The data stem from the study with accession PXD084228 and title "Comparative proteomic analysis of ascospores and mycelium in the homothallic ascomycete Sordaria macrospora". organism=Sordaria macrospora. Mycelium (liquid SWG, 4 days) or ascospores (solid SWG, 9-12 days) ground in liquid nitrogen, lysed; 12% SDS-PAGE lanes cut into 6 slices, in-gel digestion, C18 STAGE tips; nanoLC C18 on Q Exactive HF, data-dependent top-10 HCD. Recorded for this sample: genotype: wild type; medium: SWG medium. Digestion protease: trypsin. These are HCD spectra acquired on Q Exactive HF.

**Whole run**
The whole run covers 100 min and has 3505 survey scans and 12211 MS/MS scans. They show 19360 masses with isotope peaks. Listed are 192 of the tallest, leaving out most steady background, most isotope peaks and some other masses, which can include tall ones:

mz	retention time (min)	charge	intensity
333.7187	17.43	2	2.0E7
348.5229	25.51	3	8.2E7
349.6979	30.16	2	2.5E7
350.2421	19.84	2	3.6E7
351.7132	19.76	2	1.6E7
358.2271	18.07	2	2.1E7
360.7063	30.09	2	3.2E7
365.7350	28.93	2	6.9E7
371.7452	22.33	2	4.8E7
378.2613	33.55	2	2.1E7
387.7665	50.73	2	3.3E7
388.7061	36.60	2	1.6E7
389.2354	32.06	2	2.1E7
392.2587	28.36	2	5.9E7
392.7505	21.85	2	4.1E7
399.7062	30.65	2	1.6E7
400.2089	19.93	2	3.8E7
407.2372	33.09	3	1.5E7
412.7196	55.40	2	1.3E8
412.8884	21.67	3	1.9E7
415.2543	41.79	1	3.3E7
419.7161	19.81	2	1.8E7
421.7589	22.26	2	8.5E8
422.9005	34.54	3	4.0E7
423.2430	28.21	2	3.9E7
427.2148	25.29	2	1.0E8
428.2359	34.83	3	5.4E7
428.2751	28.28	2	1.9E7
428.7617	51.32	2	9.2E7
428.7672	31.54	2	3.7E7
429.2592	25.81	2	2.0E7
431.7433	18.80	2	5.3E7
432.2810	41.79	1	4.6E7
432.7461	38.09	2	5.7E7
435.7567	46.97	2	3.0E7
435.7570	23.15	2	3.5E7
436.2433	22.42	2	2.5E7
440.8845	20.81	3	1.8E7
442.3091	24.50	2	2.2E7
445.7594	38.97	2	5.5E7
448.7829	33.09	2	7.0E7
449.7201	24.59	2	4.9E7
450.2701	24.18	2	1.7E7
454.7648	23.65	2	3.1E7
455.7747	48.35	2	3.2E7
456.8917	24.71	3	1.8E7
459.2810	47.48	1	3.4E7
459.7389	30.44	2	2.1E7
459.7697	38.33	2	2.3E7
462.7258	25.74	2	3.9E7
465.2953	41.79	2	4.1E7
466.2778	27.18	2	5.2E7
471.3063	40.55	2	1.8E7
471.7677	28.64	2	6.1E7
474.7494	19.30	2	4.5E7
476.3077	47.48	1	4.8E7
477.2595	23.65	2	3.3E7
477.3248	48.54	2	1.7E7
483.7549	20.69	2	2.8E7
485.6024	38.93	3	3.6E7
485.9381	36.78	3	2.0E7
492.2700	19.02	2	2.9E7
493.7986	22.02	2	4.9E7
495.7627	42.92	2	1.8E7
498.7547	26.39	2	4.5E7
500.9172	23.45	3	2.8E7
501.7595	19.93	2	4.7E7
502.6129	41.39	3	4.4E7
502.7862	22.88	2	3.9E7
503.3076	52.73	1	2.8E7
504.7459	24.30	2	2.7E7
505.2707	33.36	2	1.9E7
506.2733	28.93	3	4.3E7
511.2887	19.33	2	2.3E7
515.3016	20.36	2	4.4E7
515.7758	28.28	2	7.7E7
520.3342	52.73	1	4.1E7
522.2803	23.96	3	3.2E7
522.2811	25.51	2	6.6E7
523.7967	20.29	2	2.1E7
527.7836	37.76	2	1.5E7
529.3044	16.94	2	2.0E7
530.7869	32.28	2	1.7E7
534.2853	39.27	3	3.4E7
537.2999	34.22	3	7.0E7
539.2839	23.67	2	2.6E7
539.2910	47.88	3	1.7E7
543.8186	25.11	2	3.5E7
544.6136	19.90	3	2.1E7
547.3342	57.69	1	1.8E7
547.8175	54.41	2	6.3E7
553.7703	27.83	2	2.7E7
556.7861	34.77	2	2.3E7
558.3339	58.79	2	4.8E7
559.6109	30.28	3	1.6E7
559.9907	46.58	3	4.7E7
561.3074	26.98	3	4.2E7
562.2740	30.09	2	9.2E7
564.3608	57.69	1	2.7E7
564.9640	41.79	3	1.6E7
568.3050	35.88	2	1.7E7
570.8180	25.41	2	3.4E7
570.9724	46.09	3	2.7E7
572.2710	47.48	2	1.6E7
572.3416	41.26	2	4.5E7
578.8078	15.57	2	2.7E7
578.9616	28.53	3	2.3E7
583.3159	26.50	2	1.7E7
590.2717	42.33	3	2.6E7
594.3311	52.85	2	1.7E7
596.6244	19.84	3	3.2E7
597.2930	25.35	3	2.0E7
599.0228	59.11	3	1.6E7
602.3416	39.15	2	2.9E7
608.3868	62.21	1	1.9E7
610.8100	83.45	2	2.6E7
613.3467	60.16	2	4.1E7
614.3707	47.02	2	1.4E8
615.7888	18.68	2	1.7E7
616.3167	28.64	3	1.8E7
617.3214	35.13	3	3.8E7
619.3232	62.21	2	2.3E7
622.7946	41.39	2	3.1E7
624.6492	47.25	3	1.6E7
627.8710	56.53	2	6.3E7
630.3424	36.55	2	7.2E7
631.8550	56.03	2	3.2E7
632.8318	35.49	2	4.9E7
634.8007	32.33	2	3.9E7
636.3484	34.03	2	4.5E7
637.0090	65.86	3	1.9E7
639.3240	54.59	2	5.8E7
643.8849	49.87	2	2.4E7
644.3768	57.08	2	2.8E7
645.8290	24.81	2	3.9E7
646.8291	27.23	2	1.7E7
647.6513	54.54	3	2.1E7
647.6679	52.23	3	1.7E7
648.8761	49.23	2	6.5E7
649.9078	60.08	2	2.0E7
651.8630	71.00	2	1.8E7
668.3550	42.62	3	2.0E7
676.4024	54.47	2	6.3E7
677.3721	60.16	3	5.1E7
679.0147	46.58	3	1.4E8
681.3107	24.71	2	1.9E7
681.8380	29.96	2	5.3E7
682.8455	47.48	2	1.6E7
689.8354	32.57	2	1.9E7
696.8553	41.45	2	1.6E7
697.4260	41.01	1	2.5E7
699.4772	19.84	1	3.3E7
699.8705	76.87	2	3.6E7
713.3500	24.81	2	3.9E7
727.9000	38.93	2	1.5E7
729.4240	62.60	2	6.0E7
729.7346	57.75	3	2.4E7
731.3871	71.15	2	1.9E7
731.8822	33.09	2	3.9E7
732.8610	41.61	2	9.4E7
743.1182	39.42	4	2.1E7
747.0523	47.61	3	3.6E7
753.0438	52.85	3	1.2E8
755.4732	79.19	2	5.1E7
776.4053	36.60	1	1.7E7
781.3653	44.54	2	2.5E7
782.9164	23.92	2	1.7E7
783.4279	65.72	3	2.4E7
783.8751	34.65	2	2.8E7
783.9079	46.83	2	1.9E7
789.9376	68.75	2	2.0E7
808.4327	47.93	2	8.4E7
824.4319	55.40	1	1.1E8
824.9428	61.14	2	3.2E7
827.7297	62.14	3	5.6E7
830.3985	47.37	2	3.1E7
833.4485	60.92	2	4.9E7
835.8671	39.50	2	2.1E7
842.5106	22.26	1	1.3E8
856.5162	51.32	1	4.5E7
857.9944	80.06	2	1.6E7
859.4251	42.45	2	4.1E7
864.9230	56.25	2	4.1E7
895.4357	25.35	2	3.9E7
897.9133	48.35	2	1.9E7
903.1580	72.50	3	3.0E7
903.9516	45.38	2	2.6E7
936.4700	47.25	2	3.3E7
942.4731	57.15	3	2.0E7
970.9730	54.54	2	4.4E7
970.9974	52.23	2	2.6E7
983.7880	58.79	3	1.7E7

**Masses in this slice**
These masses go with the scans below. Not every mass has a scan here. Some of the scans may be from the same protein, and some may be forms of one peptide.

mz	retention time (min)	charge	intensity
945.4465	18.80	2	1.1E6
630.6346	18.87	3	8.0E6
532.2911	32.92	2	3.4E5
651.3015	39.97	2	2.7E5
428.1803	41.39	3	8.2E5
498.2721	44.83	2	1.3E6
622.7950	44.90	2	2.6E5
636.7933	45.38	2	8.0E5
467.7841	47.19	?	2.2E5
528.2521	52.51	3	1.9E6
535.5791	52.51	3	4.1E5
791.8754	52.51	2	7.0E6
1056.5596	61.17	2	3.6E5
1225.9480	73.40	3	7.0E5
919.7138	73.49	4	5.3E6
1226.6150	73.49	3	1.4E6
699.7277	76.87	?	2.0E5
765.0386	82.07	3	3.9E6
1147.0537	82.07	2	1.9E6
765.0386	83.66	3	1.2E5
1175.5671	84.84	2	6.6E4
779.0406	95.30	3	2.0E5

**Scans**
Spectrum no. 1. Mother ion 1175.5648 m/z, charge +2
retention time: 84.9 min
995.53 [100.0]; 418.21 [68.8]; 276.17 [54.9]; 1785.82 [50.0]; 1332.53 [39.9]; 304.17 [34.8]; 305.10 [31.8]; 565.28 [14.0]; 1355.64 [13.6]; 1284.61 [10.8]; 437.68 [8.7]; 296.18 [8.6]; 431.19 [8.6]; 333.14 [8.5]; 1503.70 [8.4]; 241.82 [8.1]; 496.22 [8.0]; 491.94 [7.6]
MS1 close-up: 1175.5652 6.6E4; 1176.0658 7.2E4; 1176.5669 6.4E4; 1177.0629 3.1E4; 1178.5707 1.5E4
Peak labels: 276.17 a2, 304.17 b2, 418.21 b3, 431.19 internal FPAD, 565.28 b4, 995.53 y8, 1284.61 y11, 1355.64 y12, 1785.82 y16
Sequence: (cam)-VFNFPADFASSDPNFTTLFR, low

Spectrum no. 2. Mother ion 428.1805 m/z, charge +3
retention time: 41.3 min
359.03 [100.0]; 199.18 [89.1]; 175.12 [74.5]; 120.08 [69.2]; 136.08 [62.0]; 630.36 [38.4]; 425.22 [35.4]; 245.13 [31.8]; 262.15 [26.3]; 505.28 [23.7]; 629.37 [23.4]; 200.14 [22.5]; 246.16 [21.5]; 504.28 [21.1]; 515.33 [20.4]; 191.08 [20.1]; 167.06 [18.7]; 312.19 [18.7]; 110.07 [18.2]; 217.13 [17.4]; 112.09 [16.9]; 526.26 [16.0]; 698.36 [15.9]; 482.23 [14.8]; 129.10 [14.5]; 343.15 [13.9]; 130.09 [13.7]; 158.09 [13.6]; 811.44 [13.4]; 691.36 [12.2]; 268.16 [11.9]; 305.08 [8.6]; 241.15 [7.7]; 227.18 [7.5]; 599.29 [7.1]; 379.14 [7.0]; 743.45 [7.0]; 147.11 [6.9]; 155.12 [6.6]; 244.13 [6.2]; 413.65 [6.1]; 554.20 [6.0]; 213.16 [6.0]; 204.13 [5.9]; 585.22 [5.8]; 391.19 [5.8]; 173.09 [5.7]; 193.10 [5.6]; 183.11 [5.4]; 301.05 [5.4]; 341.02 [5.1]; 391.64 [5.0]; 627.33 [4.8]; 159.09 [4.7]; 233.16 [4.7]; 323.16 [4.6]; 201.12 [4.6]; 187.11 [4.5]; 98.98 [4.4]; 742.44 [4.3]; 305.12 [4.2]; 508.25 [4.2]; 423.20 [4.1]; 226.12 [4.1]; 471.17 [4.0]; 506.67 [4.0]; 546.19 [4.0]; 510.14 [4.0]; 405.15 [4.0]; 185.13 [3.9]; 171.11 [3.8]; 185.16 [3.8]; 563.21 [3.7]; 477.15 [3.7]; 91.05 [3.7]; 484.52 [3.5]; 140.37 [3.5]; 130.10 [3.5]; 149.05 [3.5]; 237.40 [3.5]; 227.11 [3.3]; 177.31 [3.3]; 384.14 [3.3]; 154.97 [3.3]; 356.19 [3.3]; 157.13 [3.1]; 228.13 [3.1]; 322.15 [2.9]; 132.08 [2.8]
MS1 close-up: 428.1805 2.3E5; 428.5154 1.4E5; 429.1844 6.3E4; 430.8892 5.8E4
Peak labels: 112.09 imm R-NH3, 120.08 imm F, 136.08 imm Y, 158.09 y1-NH3, 175.12 y1, 199.18 a2, 227.18 b2, 245.13 y2-NH3, 262.15 y2, 413.65 y6^2, 425.22 y3, 471.17 y7^2, 508.25 y4-H2O, 526.26 y4, 585.22 y9^2
Sequence: LLDDFDTYSR with a calcium ion in place of two protons (+37.947 Da); the site is not settled, fairly high

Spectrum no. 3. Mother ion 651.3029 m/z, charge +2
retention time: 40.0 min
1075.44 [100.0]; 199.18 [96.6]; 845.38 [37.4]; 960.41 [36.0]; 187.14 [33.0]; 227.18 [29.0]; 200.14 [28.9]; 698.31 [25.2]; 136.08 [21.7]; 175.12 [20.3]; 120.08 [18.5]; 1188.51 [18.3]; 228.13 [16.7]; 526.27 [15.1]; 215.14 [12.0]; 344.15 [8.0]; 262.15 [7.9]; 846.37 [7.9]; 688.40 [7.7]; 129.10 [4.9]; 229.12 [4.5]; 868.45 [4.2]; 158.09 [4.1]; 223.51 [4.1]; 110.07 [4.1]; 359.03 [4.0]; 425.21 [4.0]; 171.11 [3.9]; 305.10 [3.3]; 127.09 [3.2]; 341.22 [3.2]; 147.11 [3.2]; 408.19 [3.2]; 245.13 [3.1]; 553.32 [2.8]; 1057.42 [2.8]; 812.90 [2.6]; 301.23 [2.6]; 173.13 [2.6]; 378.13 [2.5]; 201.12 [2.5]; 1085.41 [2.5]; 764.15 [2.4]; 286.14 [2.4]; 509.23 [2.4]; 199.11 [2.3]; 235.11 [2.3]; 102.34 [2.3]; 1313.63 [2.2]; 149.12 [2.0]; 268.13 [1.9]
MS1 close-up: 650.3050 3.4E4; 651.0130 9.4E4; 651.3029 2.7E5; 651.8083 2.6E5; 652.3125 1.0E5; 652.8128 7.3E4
Relative to scan 2, this peptide measures about 19.07 Da heavier. Recurring here: that scan's b2, y1, y2, y3 and y4.
Peak labels: 120.08 imm F, 136.08 imm Y, 158.09 y1-NH3, 175.12 y1, 199.18 a2, 201.12 internal LD-CO, 227.18 b2, 229.12 internal LD, 245.13 y2-NH3, 262.15 y2, 344.15 internal LDD, 378.13 internal DDF, 408.19 y3-NH3, 425.21 y3, 509.23 y4-NH3, 526.27 y4, 698.31 y5, 845.38 y6, 960.41 y7, 1057.42 y8-H2O, 1075.44 y8, 1188.51 y9
Sequence: LLDDFD(cam)TYSR, fairly high

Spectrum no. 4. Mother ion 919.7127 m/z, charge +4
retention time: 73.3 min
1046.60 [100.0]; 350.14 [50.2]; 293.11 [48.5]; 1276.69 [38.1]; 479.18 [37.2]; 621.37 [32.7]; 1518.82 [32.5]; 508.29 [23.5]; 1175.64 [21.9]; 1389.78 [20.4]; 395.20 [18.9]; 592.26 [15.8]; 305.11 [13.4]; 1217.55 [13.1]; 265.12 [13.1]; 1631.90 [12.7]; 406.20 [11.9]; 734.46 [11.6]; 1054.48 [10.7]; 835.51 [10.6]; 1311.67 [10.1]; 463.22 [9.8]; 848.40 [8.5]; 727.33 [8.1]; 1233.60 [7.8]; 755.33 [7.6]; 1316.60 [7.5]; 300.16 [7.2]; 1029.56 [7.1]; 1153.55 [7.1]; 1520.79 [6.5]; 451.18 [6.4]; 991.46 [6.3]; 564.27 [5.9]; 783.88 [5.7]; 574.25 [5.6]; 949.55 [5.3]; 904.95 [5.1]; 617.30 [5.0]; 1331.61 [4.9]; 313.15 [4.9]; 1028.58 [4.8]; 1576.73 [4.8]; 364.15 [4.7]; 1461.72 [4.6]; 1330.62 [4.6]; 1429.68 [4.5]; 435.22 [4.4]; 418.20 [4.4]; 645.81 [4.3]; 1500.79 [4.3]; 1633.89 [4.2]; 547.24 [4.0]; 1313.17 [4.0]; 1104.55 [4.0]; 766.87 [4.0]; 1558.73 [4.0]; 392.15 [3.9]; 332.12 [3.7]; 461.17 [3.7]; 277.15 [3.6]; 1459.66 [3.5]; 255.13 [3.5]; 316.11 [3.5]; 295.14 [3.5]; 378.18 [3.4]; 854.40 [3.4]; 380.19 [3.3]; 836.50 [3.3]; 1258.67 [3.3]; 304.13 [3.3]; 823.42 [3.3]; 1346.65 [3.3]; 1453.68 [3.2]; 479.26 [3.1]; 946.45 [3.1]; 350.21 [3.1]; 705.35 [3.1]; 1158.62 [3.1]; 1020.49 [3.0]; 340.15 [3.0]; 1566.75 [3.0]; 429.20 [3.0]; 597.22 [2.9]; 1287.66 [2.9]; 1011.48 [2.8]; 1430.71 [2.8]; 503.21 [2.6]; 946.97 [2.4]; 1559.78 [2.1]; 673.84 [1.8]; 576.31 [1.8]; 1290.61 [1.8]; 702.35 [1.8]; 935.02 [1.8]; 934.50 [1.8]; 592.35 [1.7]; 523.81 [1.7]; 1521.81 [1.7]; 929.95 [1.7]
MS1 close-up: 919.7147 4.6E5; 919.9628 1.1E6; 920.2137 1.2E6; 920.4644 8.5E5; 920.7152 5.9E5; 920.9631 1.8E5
Peak labels: 265.12 internal YE-CO, 277.15 internal LY, 293.11 internal YE, 295.14 internal PNT-H2O, 300.16 internal GEL, 313.15 internal PNT, 332.12 b3-H2O, 350.14 b3, 364.15 internal AYE, 378.18 y3-NH3, 380.19 internal HIE, 395.20 y3, 406.20 internal YEL, 451.18 a4, 461.17 b4-H2O, 463.22 internal ELYG, 479.18 b4, 479.26 internal VHIE, 508.29 y4, 523.81 y9^2, 564.27 a5, 574.25 b5-H2O, 592.26 b5, 621.37 y5, 727.33 a6, 734.46 y6, 755.33 b6, 835.51 y7, 949.55 y8, 1028.58 y9-H2O, 1029.56 y9-NH3, 1046.60 y9, 1054.48 b9, 1158.62 y10-NH3, 1175.64 y10, 1276.69 y11, 1311.67 y23^2, 1389.78 y12, 1518.82 y13, 1631.90 y14
Sequence: DAYELYGELPGAEREDVHIELTEPNTLLIYGR, high

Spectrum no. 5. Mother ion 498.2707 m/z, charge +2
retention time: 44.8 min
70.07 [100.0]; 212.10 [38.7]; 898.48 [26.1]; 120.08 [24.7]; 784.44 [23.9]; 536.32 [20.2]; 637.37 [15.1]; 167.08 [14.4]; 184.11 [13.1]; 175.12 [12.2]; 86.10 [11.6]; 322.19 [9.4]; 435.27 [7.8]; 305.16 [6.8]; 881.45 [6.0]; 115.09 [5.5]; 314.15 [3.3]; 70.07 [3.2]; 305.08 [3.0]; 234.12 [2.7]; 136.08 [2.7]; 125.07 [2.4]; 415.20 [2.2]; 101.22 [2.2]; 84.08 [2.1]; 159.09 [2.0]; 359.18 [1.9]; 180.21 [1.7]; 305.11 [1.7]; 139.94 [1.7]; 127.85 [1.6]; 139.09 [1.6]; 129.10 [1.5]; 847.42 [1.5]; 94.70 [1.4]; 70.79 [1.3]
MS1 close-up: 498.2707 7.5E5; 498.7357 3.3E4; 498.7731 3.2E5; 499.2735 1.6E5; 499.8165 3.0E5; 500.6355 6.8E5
Peak labels: 70.07 imm P, 86.10 imm L/I, 120.08 imm F, 175.12 y1, 184.11 a2, 212.10 b2, 305.16 y2-NH3, 322.19 y2, 359.18 b3, 435.27 y3, 536.32 y4, 637.37 y5, 784.44 y6, 881.45 y7-NH3, 898.48 y7
Sequence: PNFTTLFR, high

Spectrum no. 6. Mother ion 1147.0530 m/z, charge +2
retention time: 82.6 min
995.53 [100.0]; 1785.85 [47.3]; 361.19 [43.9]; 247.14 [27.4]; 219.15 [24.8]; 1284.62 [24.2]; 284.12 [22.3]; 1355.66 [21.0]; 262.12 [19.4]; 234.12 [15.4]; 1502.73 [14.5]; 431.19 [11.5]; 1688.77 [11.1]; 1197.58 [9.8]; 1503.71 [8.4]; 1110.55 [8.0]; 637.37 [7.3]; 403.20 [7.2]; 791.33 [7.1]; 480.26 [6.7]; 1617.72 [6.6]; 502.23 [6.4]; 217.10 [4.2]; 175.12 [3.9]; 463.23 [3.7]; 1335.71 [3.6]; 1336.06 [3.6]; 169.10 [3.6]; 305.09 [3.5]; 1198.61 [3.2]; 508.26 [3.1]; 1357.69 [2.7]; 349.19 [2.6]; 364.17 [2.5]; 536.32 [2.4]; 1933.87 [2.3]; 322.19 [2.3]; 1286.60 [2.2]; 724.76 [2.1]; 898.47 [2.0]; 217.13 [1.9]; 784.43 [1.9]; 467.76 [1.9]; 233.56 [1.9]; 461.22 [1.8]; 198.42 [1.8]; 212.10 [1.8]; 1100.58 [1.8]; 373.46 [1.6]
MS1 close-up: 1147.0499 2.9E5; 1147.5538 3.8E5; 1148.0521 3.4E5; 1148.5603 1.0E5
Compared with scan 5, the neutral mass is about 1297.56 Da heavier. Shared peaks include that scan's y1, y2, y4, y5, y6 and y7.
Peak labels: 169.10 internal PA, 175.12 y1, 212.10 internal PN, 219.15 a2, 234.12 internal FN-CO, 247.14 b2, 262.12 internal FN, 284.12 internal PAD, 322.19 y2, 361.19 b3, 431.19 internal FPAD, 480.26 a4, 502.23 internal PADFA, 508.26 b4, 536.32 y4, 637.37 y5, 784.43 y6, 898.47 y7, 995.53 y8, 1110.55 y9, 1197.58 y10, 1284.62 y11, 1355.66 y12, 1502.73 y13, 1688.77 y15, 1785.85 y16
Sequence: VFNFPADFASSDPNFTTLFR, high

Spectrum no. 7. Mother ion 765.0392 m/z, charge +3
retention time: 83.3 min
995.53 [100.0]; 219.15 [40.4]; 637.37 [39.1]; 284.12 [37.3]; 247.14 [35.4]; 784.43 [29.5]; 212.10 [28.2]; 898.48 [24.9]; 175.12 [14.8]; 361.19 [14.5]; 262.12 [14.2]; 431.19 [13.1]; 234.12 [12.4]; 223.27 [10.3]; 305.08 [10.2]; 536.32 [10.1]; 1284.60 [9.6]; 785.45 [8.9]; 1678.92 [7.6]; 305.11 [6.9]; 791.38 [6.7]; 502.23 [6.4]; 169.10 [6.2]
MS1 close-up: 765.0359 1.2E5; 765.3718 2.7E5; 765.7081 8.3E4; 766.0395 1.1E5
Same neutral mass as scan 6, in a different charge state. Shared peaks include scan 6's b2, b3, y1, y4, y5, y6, y7 and y8.
Peak labels: 169.10 internal PA, 175.12 y1, 212.10 internal PN, 219.15 a2, 234.12 internal FN-CO, 247.14 b2, 262.12 internal FN, 284.12 internal PAD, 361.19 b3, 431.19 internal FPAD, 502.23 internal PADFA, 536.32 y4, 637.37 y5, 784.43 y6, 791.38 b7, 898.48 y7, 995.53 y8
Sequence: VFNFPADFASSDPNFTTLFR, high

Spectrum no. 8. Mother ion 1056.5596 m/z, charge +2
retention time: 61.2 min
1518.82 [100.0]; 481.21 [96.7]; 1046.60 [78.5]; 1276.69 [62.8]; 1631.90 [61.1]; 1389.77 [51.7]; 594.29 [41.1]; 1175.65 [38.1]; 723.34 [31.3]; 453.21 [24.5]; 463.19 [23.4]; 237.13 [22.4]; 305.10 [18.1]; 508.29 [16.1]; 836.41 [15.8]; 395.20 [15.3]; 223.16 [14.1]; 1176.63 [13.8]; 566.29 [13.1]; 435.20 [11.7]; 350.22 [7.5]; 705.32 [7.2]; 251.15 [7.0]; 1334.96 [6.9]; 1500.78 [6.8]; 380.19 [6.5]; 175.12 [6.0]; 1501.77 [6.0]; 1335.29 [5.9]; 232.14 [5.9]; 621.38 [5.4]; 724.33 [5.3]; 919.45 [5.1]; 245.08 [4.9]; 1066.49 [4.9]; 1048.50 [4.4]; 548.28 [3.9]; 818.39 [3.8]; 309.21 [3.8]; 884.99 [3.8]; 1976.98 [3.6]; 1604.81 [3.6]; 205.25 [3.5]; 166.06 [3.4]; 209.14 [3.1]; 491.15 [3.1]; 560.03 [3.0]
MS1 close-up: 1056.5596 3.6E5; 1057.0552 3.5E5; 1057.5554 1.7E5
Compared with scan 4, this peptide measures about 1563.72 Da lighter. Shared peaks include scan 4's y4, y5, y9, y10, y11, y12, y13 and y14.
Peak labels: 175.12 y1, 209.14 internal VH-CO, 223.16 internal HI-CO, 232.14 y2, 237.13 internal VH, 245.08 b2, 251.15 internal HI, 350.22 internal VHI, 380.19 internal HIE, 395.20 y3, 453.21 a4, 463.19 b4-H2O, 481.21 b4, 508.29 y4, 594.29 b5, 621.38 y5, 705.32 b6-H2O, 723.34 b6, 836.41 b7, 884.99 y15^2, 919.45 b8-H2O, 1046.60 y9, 1048.50 b9-H2O, 1175.65 y10, 1276.69 y11, 1389.77 y12, 1518.82 y13, 1604.81 b14, 1631.90 y14
Sequence: EDVHIELTEPNTLLIYGR, high

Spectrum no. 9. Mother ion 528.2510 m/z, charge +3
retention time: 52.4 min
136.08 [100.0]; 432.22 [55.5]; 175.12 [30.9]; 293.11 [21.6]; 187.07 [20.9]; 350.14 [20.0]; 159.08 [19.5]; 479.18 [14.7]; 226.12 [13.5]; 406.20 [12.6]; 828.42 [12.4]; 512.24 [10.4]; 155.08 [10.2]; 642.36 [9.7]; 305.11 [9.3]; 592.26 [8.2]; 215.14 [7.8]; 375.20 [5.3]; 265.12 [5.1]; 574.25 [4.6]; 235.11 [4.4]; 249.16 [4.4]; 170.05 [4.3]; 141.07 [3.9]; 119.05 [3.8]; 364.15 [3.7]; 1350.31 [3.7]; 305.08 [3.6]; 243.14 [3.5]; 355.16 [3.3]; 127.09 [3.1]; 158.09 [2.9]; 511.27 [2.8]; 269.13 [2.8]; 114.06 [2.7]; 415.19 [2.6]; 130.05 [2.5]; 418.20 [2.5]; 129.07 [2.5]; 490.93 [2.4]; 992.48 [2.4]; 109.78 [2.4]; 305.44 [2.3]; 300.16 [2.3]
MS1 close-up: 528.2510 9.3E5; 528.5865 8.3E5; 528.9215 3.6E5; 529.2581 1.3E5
Compared with scan 4, this peptide measures about 2093.09 Da lighter. Shared peaks include that scan's b3, b4 and b5.
Peak labels: 127.09 internal PG-CO, 129.07 internal GA, 136.08 imm Y, 155.08 internal PG, 158.09 y1-NH3, 159.08 a2, 175.12 y1, 187.07 b2, 215.14 internal EL-CO, 226.12 internal PGA, 235.11 internal AY, 243.14 internal EL, 265.12 internal YE-CO, 293.11 internal YE, 300.16 internal GEL, 350.14 b3, 355.16 internal PGAE, 364.15 internal AYE, 375.20 y3, 406.20 y8-NH3^2, 432.22 y4, 479.18 b4, 511.27 y5-H2O, 512.24 y5-NH3, 574.25 b5-H2O, 592.26 b5, 642.36 y6, 828.42 y8
Sequence: DAYELYGELPGAER, high

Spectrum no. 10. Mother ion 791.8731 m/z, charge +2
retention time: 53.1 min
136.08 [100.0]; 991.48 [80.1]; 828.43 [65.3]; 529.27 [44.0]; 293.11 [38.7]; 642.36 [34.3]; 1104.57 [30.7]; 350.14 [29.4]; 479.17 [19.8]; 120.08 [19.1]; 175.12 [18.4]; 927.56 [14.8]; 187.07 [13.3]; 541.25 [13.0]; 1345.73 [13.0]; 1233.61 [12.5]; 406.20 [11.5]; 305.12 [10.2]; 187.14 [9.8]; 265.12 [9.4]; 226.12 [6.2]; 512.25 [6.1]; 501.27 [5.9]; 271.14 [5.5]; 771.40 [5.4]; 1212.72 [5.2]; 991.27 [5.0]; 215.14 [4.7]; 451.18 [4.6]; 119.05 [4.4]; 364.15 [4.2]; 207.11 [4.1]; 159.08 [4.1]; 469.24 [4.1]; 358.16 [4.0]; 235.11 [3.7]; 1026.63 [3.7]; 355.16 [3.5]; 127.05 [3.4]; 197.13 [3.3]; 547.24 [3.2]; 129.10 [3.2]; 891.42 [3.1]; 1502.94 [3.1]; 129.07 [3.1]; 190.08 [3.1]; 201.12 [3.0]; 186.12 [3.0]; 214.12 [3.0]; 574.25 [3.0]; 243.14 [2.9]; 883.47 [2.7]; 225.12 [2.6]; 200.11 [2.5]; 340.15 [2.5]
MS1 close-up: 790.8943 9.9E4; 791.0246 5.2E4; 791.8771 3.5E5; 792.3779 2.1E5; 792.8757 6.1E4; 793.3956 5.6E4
Same neutral mass as scan 9, in a different charge state. Recurring here: scan 9's b2, b3, b4, y1, y6 and y8.
Peak labels: 129.07 internal GA, 136.08 imm Y, 159.08 a2, 175.12 y1, 187.07 b2, 207.11 internal AY-CO, 226.12 internal PGA, 235.11 internal AY, 265.12 internal YE-CO, 293.11 internal YE, 350.14 b3, 355.16 internal PGAE, 364.15 internal AYE, 406.20 y8-NH3^2, 451.18 a4, 479.17 b4, 512.25 y5-NH3, 529.27 y5, 574.25 b5-H2O, 642.36 y6, 771.40 y7, 828.43 y8, 991.48 y9, 1104.57 y10, 1233.61 y11
Sequence: DAYELYGELPGAER, high

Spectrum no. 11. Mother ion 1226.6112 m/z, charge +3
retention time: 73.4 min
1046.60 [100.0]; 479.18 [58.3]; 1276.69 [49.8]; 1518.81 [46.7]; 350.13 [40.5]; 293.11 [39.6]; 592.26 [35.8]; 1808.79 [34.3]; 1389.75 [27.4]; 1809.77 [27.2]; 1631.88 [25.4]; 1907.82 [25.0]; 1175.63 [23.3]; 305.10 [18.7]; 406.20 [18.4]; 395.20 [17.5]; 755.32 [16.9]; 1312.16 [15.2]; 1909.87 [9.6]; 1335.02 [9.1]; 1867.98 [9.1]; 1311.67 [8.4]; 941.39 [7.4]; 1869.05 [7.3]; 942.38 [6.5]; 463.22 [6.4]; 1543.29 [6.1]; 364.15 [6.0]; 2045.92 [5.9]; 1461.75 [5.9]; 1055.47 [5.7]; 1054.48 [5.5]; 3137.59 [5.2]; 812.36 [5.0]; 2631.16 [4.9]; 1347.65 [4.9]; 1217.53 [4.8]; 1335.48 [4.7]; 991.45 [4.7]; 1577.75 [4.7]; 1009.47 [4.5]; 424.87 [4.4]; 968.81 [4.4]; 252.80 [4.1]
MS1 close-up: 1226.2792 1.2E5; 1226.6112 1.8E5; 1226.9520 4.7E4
Peak labels: 293.11 internal YE, 350.13 b3, 364.15 internal AYE, 395.20 y3, 406.20 internal YEL, 463.22 internal ELYG, 479.18 b4, 592.26 b5, 755.32 b6, 812.36 b7, 941.39 b8, 1046.60 y9, 1054.48 b9, 1175.63 y10, 1276.69 y11, 1311.67 y23^2, 1312.16 y23^2 M+1, 1389.75 y12, 1518.81 y13, 1631.88 y14, 1808.79 b16
Sequence: DAYELYGELPGAEREDVHIELTEPNTLLIYGR at M+2, fairly high

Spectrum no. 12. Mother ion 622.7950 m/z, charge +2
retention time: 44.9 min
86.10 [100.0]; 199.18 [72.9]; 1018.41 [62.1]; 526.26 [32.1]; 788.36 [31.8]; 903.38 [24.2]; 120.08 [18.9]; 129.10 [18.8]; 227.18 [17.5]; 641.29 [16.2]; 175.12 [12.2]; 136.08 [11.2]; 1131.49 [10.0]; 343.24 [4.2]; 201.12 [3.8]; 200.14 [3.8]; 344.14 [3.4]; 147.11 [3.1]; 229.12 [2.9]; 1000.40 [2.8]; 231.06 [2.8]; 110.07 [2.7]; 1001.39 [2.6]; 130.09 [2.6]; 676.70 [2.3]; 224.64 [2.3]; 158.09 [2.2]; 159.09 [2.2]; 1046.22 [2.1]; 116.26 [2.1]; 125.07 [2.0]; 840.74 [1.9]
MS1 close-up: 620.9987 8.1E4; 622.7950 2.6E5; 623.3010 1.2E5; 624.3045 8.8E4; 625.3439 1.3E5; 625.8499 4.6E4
Against scan 3, this peptide measures about 57.02 Da lighter. The peaks in common include scan 3's b2, y1 and y4. Shifted by that mass: that scan's y5 to 641.29, y6 to 788.36, y7 to 903.38, y8 to 1018.41, y9 to 1131.49.
Peak labels: 86.10 imm L/I, 120.08 imm F, 136.08 imm Y, 158.09 y1-NH3, 175.12 y1, 199.18 a2, 201.12 internal LD-CO, 227.18 b2, 229.12 internal LD, 231.06 internal DD, 344.14 internal LDD, 526.26 y4, 641.29 y5, 788.36 y6, 903.38 y7, 1000.40 y8-H2O, 1001.39 y8-NH3, 1018.41 y8, 1131.49 y9
Sequence: LLDDFDTYSR, high

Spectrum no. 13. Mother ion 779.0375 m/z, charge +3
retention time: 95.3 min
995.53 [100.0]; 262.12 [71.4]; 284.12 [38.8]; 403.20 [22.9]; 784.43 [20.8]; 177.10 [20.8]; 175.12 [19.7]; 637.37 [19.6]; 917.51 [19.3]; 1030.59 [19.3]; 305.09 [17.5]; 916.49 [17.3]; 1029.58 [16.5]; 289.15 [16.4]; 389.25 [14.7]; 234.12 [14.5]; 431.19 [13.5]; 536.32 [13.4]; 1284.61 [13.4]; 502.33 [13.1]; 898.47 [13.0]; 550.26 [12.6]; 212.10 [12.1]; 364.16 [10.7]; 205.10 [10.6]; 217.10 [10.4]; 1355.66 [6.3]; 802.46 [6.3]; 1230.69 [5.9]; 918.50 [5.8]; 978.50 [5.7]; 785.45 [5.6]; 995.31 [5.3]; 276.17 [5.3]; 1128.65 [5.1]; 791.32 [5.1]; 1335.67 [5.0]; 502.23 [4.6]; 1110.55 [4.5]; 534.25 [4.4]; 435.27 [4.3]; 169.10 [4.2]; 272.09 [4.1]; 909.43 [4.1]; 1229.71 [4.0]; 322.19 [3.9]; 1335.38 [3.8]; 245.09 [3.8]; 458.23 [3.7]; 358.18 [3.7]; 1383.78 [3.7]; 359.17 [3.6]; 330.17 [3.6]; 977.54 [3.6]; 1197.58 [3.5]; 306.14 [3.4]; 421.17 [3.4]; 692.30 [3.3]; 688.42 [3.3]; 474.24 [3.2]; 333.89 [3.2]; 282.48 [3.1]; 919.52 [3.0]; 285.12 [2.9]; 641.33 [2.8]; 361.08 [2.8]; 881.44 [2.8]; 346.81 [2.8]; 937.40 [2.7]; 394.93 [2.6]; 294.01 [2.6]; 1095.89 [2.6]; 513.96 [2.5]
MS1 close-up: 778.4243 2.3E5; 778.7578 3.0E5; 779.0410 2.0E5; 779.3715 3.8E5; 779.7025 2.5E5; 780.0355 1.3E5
Compared with scan 7, the neutral mass is about 41.99 Da heavier. Shared peaks include that scan's y1, y4, y5, y6, y7 and y8.
Peak labels: 175.12 y1, 284.12 internal PAD, 289.15 b2, 306.14 internal FAS, 322.19 y2, 359.17 internal NFP, 403.20 b3, 421.17 internal DFAS, 431.19 internal FPAD, 435.27 y3, 502.23 internal PADFA, 536.32 y4, 550.26 b4, 637.37 y5, 784.43 y6, 881.44 y7-NH3, 898.47 y7, 978.50 y8-NH3, 995.53 y8, 1110.55 y9, 1197.58 y10, 1284.61 y11, 1355.66 y12
Sequence: (ac)-VFNFPADFASSDPNFTTLFR, high

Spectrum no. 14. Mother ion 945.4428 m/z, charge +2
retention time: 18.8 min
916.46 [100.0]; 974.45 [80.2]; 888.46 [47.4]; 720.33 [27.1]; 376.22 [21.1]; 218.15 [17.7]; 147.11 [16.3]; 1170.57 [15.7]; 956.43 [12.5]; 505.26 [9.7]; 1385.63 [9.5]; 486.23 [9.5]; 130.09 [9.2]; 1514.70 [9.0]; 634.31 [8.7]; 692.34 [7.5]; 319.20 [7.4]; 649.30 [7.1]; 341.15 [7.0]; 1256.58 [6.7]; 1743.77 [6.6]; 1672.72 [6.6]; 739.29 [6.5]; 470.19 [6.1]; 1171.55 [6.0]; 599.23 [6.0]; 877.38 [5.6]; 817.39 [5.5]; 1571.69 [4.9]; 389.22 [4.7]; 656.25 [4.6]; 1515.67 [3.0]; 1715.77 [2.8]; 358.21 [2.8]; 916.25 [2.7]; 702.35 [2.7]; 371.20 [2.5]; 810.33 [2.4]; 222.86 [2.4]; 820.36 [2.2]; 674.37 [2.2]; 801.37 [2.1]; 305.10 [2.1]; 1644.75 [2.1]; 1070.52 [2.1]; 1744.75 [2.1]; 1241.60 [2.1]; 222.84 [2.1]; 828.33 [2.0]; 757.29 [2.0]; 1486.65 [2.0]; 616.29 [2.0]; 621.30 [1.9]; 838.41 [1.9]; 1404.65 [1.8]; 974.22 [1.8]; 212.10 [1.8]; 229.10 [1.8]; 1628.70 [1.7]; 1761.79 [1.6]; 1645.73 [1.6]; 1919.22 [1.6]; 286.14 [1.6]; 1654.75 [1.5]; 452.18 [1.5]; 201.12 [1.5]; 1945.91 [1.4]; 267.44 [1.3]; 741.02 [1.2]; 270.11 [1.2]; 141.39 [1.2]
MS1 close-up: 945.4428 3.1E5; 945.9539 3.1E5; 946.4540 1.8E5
Peak labels: 130.09 y1-NH3, 147.11 y1, 201.12 y2-NH3, 212.10 internal PGG, 218.15 y2, 319.20 y3, 341.15 internal PGGE, 358.21 y4-H2O, 371.20 b3, 376.22 y4, 470.19 internal PGGEE, 486.23 b4, 505.26 y5, 599.23 internal PGGEEE, 616.29 y6-H2O, 621.30 y13^2, 634.31 y6, 649.30 b5, 692.34 a6, 720.33 b6, 817.39 b7, 820.36 y8, 838.41 y16^2, 877.38 y9, 888.46 a8, 916.46 b8, 956.43 y10-H2O, 974.45 y10, 1070.52 b10, 1170.57 y12, 1241.60 y13, 1256.58 b12, 1385.63 b13, 1404.65 y14, 1514.70 b14, 1571.69 b15, 1644.75 a16, 1654.75 b16-H2O, 1672.72 b16, 1743.77 b17
Sequence: VDRDYAPVPGGEEEGTAK, fairly high

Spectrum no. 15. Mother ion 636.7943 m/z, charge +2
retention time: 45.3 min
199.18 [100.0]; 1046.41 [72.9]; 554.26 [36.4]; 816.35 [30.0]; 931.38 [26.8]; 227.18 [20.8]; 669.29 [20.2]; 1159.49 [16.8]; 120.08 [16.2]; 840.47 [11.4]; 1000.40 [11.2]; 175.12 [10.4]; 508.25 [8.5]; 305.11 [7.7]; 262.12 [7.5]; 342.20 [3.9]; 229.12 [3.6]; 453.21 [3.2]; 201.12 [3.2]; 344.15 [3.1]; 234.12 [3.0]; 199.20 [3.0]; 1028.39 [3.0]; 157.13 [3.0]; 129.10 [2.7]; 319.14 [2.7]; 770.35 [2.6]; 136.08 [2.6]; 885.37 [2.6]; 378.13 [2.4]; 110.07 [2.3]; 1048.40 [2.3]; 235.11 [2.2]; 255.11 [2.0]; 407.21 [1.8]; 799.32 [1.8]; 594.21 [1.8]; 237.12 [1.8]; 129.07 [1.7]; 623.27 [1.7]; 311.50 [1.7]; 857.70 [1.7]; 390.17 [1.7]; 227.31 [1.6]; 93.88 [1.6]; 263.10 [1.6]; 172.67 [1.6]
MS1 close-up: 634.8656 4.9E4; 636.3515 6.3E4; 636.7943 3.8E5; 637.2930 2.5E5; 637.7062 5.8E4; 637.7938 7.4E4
Compared with scan 12, the neutral mass is about 28.00 Da heavier. Shared peaks include that scan's b2 and y1. Moved by the same mass: scan 12's y4 to 554.26, y5 to 669.29, y6 to 816.35, y7 to 931.38, y8 to 1046.41.
Peak labels: 120.08 imm F, 136.08 imm Y, 175.12 y1, 199.18 a2, 201.12 internal LD-CO, 227.18 b2, 229.12 internal LD, 235.11 internal DF-CO, 263.10 internal DF, 342.20 b3, 344.15 internal LDD, 378.13 internal DDF, 453.21 y3, 554.26 y4, 669.29 y5, 816.35 y6, 931.38 y7, 1028.39 y8-H2O, 1046.41 y8, 1159.49 y9
Sequence: LLDDFDTYS(fo)R, fairly high

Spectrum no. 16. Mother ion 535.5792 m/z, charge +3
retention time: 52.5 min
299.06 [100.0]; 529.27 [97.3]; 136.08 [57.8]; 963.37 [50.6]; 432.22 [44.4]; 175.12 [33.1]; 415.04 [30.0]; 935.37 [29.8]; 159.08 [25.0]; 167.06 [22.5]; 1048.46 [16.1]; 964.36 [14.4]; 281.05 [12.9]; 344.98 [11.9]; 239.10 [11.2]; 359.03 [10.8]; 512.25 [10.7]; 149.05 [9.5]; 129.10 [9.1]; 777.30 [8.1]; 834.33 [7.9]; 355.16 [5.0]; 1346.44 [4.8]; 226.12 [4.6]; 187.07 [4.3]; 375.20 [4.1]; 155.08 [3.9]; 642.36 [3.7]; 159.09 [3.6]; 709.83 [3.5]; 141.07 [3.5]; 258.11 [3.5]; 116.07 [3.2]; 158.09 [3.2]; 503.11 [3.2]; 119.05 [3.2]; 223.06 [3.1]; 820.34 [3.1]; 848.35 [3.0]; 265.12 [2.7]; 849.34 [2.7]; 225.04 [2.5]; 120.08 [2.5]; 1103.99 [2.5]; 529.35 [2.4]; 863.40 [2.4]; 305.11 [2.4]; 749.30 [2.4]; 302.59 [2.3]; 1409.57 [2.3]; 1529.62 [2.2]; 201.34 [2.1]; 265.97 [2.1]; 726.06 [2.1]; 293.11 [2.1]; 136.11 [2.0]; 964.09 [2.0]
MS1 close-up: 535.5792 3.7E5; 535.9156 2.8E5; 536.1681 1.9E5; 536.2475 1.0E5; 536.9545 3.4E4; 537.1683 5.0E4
Against scan 10, the neutral mass is about 21.98 Da heavier. The peaks in common include that scan's b2, y1, y5 and y6.
Peak labels: 136.08 imm Y, 155.08 internal PG, 158.09 y1-NH3, 159.08 a2, 175.12 y1, 187.07 b2, 226.12 internal PGA, 258.11 internal GAE, 265.12 internal E(na)L, 355.16 internal PGAE, 375.20 y3, 432.22 y4, 512.25 y5-NH3, 529.27 y5, 642.36 y6, 709.83 y12^2, 777.30 b6, 834.33 b7, 935.37 a8, 963.37 b8
Sequence: DAYELYGELPGAER plus a sodium ion in place of a proton (+21.982 Da), site not determined, fairly high

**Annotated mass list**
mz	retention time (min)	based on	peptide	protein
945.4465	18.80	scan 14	VDRDYAPVPGGEEEGTAK	SHSP domain-containing protein (A0A8S8ZEY1)
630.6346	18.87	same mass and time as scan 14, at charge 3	VDRDYAPVPGGEEEGTAK	SHSP domain-containing protein (A0A8S8ZEY1)
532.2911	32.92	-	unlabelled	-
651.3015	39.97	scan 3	LLDDFD(cam)TYSR	SHSP domain-containing protein (A0A8S8ZEY1)
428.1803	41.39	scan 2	LLDDFDTYSR + a calcium ion in place of two protons (+37.947 Da) (site open)	SHSP domain-containing protein (A0A8S8ZEY1)
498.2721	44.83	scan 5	PNFTTLFR	SHSP domain-containing protein (A0A8S8ZEY1)
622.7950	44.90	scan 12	LLDDFDTYSR	SHSP domain-containing protein (A0A8S8ZEY1)
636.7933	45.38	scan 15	LLDDFDTYS(fo)R	SHSP domain-containing protein (A0A8S8ZEY1)
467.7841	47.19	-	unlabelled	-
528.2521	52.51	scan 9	DAYELYGELPGAER	SHSP domain-containing protein (A0A8S8ZEY1)
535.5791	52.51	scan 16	DAYELYGELPGAER plus a sodium ion in place of a proton (+21.982 Da), site not determined	SHSP domain-containing protein (A0A8S8ZEY1)
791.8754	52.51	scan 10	DAYELYGELPGAER	SHSP domain-containing protein (A0A8S8ZEY1)
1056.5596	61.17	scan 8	EDVHIELTEPNTLLIYGR	SHSP domain-containing protein (A0A8S8ZEY1)
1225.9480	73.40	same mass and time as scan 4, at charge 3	DAYELYGELPGAEREDVHIELTEPNTLLIYGR	SHSP domain-containing protein (A0A8S8ZEY1)
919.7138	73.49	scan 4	DAYELYGELPGAEREDVHIELTEPNTLLIYGR	SHSP domain-containing protein (A0A8S8ZEY1)
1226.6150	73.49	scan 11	DAYELYGELPGAEREDVHIELTEPNTLLIYGR at M+2	SHSP domain-containing protein (A0A8S8ZEY1)
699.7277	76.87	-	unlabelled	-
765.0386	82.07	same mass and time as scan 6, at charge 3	VFNFPADFASSDPNFTTLFR	SHSP domain-containing protein (A0A8S8ZEY1)
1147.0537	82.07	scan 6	VFNFPADFASSDPNFTTLFR	SHSP domain-containing protein (A0A8S8ZEY1)
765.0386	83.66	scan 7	VFNFPADFASSDPNFTTLFR	SHSP domain-containing protein (A0A8S8ZEY1)
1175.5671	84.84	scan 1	(cam)-VFNFPADFASSDPNFTTLFR (only a guess)	SHSP domain-containing protein (A0A8S8ZEY1), if the peptide is right
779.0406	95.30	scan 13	(ac)-VFNFPADFASSDPNFTTLFR	SHSP domain-containing protein (A0A8S8ZEY1)

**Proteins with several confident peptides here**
- Scans 2, 3, 4, 5, 6, 7, 8, 9, 10, 11, 12, 13, 14, 15 and 16: 7 peptides of SHSP domain-containing protein (SMACR_05679, A0A8S8ZEY1). These scans cover residues 2-31 and 80-129 of its 223 residues. Scan 1 may belong here too.